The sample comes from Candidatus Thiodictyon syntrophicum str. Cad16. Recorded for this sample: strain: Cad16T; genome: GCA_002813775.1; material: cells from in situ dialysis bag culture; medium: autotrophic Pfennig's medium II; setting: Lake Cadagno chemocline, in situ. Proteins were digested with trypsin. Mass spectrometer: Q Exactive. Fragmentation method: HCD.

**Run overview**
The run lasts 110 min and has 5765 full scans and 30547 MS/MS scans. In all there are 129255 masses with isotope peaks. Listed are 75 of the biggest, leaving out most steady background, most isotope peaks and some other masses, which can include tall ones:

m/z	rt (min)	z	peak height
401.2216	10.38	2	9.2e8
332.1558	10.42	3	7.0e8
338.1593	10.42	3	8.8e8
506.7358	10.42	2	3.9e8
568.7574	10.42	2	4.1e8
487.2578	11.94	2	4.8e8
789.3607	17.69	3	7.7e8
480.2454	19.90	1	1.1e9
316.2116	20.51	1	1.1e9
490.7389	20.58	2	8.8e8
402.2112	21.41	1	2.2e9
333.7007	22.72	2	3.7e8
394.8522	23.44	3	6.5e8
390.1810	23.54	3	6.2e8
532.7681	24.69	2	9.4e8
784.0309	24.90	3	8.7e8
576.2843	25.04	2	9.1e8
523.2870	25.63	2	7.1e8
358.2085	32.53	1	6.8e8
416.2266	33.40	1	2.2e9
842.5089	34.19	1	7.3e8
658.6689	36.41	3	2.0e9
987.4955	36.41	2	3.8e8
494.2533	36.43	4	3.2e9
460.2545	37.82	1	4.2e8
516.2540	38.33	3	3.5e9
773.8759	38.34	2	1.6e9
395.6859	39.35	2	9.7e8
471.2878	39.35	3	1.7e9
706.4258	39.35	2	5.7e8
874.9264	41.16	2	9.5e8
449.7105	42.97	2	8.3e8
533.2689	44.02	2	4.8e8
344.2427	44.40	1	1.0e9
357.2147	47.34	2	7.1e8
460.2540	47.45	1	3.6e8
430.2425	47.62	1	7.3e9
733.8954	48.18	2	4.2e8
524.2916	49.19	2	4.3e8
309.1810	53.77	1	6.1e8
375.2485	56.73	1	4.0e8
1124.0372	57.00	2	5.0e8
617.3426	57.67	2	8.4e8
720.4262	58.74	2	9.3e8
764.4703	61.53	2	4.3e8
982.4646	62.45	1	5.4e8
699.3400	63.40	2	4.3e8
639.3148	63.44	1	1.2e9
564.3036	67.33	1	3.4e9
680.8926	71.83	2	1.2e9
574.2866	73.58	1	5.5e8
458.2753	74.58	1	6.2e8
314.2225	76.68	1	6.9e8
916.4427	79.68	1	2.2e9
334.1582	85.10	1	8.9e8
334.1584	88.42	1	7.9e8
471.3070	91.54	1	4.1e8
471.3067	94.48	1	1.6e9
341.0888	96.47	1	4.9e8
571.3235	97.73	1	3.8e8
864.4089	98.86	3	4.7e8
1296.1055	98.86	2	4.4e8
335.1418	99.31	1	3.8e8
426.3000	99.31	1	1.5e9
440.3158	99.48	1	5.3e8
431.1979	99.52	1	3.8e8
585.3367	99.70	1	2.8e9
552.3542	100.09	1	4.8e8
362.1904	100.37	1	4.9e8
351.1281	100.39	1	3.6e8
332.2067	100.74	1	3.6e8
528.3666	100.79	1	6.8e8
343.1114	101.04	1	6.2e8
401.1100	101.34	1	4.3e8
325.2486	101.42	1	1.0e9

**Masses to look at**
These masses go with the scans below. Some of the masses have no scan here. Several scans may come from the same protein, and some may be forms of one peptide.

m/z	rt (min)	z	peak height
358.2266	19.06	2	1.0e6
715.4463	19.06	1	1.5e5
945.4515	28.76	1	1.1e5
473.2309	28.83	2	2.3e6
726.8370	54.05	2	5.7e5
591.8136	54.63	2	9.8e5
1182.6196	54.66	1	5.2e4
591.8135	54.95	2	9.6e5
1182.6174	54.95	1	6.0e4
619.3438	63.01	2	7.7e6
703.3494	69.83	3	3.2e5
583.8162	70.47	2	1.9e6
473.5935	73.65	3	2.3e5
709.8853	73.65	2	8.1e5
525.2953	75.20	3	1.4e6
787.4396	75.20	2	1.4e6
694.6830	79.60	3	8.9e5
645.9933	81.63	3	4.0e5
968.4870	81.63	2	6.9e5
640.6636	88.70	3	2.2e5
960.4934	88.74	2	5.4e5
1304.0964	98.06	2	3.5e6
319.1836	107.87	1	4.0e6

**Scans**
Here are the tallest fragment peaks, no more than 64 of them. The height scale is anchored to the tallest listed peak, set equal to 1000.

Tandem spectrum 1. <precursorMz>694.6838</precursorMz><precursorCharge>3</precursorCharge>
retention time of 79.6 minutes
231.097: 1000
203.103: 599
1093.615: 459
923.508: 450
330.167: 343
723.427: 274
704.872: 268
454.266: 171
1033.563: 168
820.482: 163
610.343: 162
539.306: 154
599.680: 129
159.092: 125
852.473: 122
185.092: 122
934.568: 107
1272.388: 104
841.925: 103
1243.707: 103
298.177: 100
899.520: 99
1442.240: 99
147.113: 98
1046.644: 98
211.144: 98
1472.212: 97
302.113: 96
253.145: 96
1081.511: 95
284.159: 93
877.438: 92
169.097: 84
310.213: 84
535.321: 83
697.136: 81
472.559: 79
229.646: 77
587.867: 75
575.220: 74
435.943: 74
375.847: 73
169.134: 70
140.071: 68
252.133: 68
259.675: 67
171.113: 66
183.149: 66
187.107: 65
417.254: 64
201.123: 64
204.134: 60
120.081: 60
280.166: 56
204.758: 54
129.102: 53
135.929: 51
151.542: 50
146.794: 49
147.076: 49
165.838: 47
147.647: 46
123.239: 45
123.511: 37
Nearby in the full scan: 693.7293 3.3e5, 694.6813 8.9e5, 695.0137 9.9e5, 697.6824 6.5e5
Ion assignments:
y4+	539.306
y5+	610.343
y6+	723.427
y7+	852.473
y8+	923.508
y10+	1093.615
y12++	704.872
b2+	231.097
b3+	330.167
a2+	203.103
internal VA	171.113
internal DW	302.113
Imm-W	159.092
ID: TEVAASDWEGLAELAHQVR
Chance of being right: 99%

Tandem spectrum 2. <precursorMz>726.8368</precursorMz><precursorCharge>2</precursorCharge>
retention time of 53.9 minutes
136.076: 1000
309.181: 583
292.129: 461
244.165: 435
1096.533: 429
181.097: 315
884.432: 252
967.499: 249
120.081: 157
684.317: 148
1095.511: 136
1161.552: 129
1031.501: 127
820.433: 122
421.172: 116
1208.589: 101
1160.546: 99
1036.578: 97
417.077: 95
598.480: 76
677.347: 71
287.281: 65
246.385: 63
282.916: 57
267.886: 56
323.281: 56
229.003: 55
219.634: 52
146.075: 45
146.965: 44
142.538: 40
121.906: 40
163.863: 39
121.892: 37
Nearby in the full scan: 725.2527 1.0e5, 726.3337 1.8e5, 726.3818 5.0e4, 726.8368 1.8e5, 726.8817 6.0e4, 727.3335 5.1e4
Ion assignments:
y5+	684.317
y7+	884.432
y8+	1031.501
y9+	1160.546
b2+	292.129
b3+	421.172
y7-CH4SO+	820.433
y8-CH4SO+	967.499
Imm-F	120.081
Imm-Y	136.076
y9+ 13C	1161.552
ID: YQEFSLAYM(+15.99)QR selected as M+1
Chance of being right: 75%
Competing matches: anything else - 25%

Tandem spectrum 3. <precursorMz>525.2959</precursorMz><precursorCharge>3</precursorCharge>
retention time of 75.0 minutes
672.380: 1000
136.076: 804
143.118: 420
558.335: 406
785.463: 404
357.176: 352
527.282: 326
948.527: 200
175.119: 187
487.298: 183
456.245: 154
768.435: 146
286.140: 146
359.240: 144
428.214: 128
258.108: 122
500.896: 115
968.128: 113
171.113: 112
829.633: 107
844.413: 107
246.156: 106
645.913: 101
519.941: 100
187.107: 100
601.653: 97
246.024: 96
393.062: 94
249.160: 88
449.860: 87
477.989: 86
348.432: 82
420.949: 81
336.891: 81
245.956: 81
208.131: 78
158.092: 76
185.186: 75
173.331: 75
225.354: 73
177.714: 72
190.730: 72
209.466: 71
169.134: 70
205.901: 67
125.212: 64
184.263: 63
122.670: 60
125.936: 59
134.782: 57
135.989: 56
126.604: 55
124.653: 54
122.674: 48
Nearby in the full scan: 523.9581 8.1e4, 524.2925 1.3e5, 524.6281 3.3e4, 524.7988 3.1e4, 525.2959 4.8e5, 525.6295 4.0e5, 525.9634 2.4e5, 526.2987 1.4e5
Ion assignments:
y1+	175.119
y2+	246.156
y3+	359.240
y4+	487.298
y5+	558.335
y6+	672.380
y7+	785.463
y8+	948.527
b2+	171.113
b3+	286.140
b4+	357.176
b5+	456.245
b6+	527.282
y1-NH3+	158.092
y7-NH3+	768.435
a2+	143.118
internal ADA	258.108
Imm-Y	136.076
ID: VADAVAVYLNAQIAR
Chance of being right: 99%

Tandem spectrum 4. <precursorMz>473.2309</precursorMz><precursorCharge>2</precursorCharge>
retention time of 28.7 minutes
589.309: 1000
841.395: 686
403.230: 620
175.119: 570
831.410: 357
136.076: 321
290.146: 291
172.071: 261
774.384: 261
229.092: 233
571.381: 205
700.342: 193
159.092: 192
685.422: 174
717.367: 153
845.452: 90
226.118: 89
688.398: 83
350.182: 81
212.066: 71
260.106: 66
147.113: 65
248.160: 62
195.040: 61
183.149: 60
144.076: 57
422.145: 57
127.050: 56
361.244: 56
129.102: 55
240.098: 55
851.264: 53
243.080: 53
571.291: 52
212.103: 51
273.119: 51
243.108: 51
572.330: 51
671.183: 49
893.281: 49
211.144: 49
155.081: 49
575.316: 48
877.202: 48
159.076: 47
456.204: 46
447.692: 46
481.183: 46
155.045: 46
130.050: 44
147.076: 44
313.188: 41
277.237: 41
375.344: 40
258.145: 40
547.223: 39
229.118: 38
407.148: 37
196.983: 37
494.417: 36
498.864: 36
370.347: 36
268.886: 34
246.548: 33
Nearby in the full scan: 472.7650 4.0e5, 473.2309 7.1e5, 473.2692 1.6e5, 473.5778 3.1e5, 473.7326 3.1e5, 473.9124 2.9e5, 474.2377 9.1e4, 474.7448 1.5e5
Ion assignments:
y1+	175.119
y2+	290.146
y3+	403.230
y4+	589.309
y5+	717.367
y6+	774.384
y7+	831.410
b2+	172.071
b3+	229.092
y2-NH3+	273.119
y5-NH3+	700.342
y5-H2O++	350.182
b2-NH3+	155.045
b3-NH3+	212.066
a2+	144.076
internal LD	229.118
internal GGQ	243.108
Imm-W	159.092
ID: NGGQWLDR
Chance of being right: 99%

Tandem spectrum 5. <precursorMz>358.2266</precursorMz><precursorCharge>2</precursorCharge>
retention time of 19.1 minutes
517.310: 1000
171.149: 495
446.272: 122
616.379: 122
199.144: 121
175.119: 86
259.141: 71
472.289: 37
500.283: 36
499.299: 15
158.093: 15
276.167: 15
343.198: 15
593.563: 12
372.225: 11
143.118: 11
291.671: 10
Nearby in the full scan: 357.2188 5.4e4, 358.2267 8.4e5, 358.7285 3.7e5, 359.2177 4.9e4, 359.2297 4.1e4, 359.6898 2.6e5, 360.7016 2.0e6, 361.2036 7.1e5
Ion assignments:
y1+	175.119
y2+	276.167
y4+	446.272
y5+	517.310
y6+	616.379
b2+	199.144
y1-NH3+	158.093
y2-NH3+	259.141
y3-NH3+	372.225
y5-H2O+	499.299
y5-NH3+	500.283
a2+	171.149
internal AGLT	343.198
ID: VVAGLTR
Chance of being right: 99%

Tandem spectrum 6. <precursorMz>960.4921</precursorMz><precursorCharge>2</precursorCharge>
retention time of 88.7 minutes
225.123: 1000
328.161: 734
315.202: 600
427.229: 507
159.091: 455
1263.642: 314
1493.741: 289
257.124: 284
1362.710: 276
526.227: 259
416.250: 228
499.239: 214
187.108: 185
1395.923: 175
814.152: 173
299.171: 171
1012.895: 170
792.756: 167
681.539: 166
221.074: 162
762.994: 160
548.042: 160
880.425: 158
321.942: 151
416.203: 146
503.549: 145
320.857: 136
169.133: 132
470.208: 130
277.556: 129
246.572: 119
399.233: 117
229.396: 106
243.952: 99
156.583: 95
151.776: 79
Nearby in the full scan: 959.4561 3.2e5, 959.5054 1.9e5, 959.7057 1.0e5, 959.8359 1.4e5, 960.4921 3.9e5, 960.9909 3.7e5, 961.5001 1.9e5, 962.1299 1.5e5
Ion assignments:
y3+	315.202
y4+	416.250
y12+	1263.642
y13+	1362.710
y14+	1493.741
b3+	257.124
b4+	328.161
b5+	427.229
a5+	399.233
internal QAV	299.171
Imm-W	159.091
ID: GAQAVMVFDTWGGALTPAK
Chance of being right: 90%

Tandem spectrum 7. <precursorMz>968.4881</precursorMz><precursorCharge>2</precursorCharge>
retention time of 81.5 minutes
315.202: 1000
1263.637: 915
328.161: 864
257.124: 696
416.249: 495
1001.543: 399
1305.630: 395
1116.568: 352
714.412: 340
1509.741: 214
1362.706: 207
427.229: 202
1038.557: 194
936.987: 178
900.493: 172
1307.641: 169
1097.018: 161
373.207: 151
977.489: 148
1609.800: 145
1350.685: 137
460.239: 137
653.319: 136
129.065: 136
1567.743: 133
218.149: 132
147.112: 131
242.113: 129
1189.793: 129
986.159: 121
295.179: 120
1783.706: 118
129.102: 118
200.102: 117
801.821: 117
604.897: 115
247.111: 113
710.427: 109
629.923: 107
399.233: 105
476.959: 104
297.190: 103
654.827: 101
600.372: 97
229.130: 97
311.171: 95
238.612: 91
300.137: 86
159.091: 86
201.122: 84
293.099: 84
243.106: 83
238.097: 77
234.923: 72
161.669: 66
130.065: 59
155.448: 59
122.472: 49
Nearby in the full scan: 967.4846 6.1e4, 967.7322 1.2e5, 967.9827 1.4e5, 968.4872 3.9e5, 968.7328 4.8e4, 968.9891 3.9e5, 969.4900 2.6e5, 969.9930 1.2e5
Compared with scan 6, this peptide measures about 15.99 Da heavier. The peaks in common include scan 6's b3+, b4+, b5+, y3+, y4+, y12+ and y13+. Moved by the same mass: that scan's y14+ to 1509.741.
Ion assignments:
y1+	147.112
y2+	218.149
y3+	315.202
y4+	416.249
y6+	600.372
y8+	714.412
y9+	900.493
y10+	1001.543
y11+	1116.568
y12+	1263.637
y13+	1362.706
y14+	1509.741
b2+	129.065
b3+	257.124
b4+	328.161
b5+	427.229
y1-H2O+	129.102
y2-NH3+	201.122
y3-H2O+	297.190
a3+	229.130
a5+	399.233
internal AQ	200.102
internal VM(+15.99)	247.111
Imm-W	159.091
ID: GAQAVM(+15.99)VFDTWGGALTPAK
Chance of being right: 99%

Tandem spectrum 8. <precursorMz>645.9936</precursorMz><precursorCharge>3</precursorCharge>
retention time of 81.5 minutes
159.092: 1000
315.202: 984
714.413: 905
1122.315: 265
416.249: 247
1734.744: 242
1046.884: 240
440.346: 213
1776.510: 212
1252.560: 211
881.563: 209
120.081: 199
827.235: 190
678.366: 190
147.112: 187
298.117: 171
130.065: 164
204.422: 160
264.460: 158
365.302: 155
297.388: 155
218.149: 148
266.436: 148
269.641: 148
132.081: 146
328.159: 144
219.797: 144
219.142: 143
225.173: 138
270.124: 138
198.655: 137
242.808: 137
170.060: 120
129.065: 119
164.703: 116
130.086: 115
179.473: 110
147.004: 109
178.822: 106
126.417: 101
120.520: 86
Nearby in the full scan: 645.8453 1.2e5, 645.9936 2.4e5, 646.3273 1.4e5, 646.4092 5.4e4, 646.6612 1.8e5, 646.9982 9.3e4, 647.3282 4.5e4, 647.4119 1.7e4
The same neutral mass as scan 7, in a different charge state and at about the same time. The peaks in common include that scan's b2+, b4+, y1+, y2+, y3+, y4+ and y8+.
Ion assignments:
y1+	147.112
y2+	218.149
y3+	315.202
y4+	416.249
y8+	714.413
b2+	129.065
b4+	328.159
y1-NH3+	130.086
Imm-F	120.081
Imm-W	159.092
ID: GAQAVM(+15.99)VFDTWGGALTPAK
Chance of being right: 90%

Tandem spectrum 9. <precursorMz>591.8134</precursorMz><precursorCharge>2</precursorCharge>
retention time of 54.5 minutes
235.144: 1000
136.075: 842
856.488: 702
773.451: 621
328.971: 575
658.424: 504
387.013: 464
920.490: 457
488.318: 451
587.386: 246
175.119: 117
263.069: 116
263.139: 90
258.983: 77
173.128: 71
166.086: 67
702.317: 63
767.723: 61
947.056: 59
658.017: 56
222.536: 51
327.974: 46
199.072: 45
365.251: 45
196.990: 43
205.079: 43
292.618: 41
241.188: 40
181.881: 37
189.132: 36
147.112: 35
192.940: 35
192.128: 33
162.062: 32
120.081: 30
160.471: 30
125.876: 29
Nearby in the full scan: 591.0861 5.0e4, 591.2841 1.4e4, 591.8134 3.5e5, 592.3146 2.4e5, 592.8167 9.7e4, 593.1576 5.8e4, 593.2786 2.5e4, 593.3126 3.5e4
Ion assignments:
y1+	175.119
y4+	488.318
y5+	587.386
y6+	658.424
y7+	773.451
y8+	920.490
b2+	263.139
y8-CH4SO+	856.488
a2+	235.144
internal M(+15.99)D	263.069
Imm-Y	136.075
ID: YVM(+15.99)DAVSLIR
Chance of being right: 99%

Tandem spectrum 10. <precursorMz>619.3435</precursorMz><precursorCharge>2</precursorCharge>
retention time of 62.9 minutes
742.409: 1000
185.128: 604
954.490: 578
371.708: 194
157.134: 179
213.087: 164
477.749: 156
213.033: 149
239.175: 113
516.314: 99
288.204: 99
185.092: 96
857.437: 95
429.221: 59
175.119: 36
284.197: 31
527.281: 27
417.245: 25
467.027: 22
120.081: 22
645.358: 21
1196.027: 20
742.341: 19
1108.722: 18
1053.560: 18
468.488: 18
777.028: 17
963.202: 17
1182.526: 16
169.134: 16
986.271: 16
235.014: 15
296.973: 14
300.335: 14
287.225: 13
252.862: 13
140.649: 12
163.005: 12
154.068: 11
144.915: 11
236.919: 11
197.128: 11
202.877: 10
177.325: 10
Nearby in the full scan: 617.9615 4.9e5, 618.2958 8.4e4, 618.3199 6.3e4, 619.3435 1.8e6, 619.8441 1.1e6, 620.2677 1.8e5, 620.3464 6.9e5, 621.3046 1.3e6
Ion assignments:
y1+	175.119
y2+	288.204
y3+	417.245
y4+	516.314
y5+	645.358
y6+	742.409
y6++	371.708
y7+	857.437
y7++	429.221
y8+	954.490
y8++	477.749
y9+	1053.560
y9++	527.281
b2+	185.128
b3+	284.197
a2+	157.134
internal VP-CO	169.134
internal PD-CO	185.092
internal VP	197.128
internal PD	213.087
ID: IAVPDPEVELR
Chance of being right: 99%

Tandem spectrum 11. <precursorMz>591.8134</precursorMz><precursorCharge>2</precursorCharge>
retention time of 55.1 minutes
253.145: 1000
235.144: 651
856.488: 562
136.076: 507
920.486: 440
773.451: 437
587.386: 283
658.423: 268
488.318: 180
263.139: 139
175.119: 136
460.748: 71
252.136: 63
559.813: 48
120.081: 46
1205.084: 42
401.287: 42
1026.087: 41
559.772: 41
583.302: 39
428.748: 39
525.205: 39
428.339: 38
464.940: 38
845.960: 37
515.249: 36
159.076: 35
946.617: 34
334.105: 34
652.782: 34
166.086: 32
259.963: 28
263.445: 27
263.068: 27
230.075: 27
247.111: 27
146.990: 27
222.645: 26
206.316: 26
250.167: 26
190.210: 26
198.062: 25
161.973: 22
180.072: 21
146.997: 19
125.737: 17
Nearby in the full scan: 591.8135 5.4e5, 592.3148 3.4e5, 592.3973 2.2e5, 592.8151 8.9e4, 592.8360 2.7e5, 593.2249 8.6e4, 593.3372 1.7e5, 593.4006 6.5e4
Same precursor as scan 9. Recurring here: that scan's b2+, y1+, y4+, y5+, y6+, y7+ and y8+.
Ion assignments:
y1+	175.119
y3+	401.287
y4+	488.318
y5+	587.386
y6+	658.423
y7+	773.451
y8+	920.486
y8++	460.748
b2+	263.139
b4+	525.205
y8-CH4SO+	856.488
y8-CH4SO++	428.748
a2+	235.144
parent-CH4SO++	559.813
parent-NH3++	583.302
internal VM(+15.99)	247.111
internal M(+15.99)D	263.068
internal M(+15.99)DA	334.105
Imm-Y	136.076
ID: YVM(+15.99)DAVSLIR
Chance of being right: 99%

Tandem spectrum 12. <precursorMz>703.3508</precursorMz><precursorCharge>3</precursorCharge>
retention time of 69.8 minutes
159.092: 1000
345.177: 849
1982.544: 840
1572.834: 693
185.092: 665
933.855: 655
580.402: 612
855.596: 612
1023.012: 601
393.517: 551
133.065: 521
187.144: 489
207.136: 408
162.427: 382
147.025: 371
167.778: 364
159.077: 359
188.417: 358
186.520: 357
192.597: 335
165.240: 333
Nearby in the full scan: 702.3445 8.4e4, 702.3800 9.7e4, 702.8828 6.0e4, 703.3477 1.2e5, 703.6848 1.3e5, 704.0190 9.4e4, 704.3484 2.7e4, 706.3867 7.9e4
Ion assignments: none made
ID: none found

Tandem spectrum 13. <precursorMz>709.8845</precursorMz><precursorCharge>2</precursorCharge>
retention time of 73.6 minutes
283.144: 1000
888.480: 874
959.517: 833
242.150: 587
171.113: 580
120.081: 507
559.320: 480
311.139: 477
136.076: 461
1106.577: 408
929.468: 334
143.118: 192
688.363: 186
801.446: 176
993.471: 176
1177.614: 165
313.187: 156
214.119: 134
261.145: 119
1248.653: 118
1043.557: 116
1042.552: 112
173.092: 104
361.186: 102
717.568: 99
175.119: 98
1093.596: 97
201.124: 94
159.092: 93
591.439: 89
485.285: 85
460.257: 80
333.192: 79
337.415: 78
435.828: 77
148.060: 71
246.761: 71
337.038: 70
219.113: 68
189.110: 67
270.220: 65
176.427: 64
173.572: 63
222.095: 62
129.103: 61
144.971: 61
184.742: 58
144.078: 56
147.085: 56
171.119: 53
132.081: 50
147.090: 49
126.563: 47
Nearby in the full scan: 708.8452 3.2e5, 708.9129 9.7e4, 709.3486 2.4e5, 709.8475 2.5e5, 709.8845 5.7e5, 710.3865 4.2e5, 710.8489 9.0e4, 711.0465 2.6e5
Ion assignments:
y1+	175.119
y5+	559.320
y6+	688.363
y7+	801.446
y8+	888.480
y9+	959.517
y10+	1106.577
y11+	1177.614
y12+	1248.653
b2+	171.113
b3+	242.150
b4+	313.187
b5+	460.257
a2+	143.118
internal SL	201.124
internal AAA	214.119
internal AF	219.113
internal AAAF	361.186
Imm-F	120.081
ID: VAAAFASLEAEALR
Chance of being right: 99%

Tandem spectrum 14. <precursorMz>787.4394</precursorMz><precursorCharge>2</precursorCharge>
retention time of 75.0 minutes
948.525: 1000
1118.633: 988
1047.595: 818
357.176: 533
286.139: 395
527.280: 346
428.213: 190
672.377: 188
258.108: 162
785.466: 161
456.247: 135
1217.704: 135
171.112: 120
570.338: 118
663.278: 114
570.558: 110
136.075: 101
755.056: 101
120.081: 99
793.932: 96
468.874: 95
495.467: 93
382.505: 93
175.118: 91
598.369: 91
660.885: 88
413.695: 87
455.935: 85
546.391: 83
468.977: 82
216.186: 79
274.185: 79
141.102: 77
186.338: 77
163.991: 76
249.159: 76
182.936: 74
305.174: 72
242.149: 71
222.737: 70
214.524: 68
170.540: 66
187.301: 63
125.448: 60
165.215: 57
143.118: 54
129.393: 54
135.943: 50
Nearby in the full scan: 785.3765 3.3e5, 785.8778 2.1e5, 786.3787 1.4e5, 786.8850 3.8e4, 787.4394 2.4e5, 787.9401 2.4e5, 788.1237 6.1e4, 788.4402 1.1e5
Same neutral mass as scan 3, in a different charge state and at about the same time. Shared peaks include that scan's b3+, b4+, b5+, b6+, y1+, y6+, y7+ and y8+.
Ion assignments:
y1+	175.118
y6+	672.377
y7+	785.466
y8+	948.525
y9+	1047.595
y10+	1118.633
y11+	1217.704
b2+	171.112
b3+	286.139
b4+	357.176
b5+	456.247
b6+	527.280
a2+	143.118
internal QI	242.149
internal ADA	258.108
Imm-Y	136.075
ID: VADAVAVYLNAQIAR
Chance of being right: 99%

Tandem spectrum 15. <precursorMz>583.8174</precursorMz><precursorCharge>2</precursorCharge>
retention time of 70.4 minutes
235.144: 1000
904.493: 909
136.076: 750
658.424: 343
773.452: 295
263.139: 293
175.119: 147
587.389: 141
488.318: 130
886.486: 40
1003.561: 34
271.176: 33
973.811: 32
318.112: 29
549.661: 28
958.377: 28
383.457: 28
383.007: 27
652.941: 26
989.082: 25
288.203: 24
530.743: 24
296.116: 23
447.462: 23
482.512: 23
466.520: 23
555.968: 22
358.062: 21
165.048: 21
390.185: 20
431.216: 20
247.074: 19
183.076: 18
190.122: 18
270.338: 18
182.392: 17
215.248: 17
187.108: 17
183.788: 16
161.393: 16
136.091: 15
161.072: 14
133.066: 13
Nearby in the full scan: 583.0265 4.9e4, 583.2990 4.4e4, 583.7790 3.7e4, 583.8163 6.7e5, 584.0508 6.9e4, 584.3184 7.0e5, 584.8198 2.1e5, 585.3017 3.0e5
Relative to scan 9, the neutral mass is about 15.99 Da lighter. Shared peaks include that scan's b2+, y1+, y4+, y5+, y6+ and y7+. Moved by the same mass: scan 9's y8+ to 904.493.
Ion assignments:
y1+	175.119
y2+	288.203
y4+	488.318
y5+	587.389
y6+	658.424
y7+	773.452
y8+	904.493
y9+	1003.561
b2+	263.139
y2-NH3+	271.176
y8-H2O+	886.486
a2+	235.144
internal VS	187.108
internal MD	247.074
internal MDA	318.112
Imm-Y	136.076
ID: YVMDAVSLIR
Chance of being right: 99%

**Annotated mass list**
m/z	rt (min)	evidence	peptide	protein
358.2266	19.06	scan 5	VVAGLTR	hemE
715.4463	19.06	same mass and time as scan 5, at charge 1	VVAGLTR	hemE
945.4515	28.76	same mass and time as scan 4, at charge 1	NGGQWLDR	hemE
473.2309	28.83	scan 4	NGGQWLDR	hemE
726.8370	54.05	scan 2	YQEFSLAYM(+15.99)QR selected as M+1 (uncertain)	hemE, if the peptide is right
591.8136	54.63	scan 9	YVM(+15.99)DAVSLIR	hemE
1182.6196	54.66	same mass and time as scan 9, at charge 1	YVM(+15.99)DAVSLIR	hemE
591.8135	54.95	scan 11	YVM(+15.99)DAVSLIR	hemE
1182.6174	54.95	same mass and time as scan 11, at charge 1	YVM(+15.99)DAVSLIR	hemE
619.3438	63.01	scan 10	IAVPDPEVELR	hemE
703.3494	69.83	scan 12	unassigned	-
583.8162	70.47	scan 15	YVMDAVSLIR	hemE
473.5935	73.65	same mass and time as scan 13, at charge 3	VAAAFASLEAEALR	Phosphorelay protein (A0A2K8UBX9)
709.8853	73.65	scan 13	VAAAFASLEAEALR	Phosphorelay protein (A0A2K8UBX9)
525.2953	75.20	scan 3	VADAVAVYLNAQIAR	hemE
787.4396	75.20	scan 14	VADAVAVYLNAQIAR	hemE
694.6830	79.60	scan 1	TEVAASDWEGLAELAHQVR	Phosphorelay protein (A0A2K8UBX9)
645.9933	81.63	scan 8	GAQAVM(+15.99)VFDTWGGALTPAK	hemE
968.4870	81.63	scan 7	GAQAVM(+15.99)VFDTWGGALTPAK	hemE
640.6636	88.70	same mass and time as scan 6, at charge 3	GAQAVMVFDTWGGALTPAK	hemE
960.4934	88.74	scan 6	GAQAVMVFDTWGGALTPAK	hemE
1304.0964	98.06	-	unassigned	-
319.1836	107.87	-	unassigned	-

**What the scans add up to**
- Scans 1 and 13: 2 peptides of Phosphorelay protein (THSYN_19650, A0A2K8UBX9, Candidatus Thiodictyon). These scans cover residues 51-69 and 99-112 of its 118 residues.
- Scans 3, 4, 5, 6, 7, 8, 9, 10, 11, 14 and 15: 6 peptides of Uroporphyrinogen decarboxylase (hemE, A0A2K8U868, Candidatus Thiodictyon). These scans cover residues 112-132, 185-218, 230-236 and 251-258 of its 356 residues. Scan 2 may belong here too.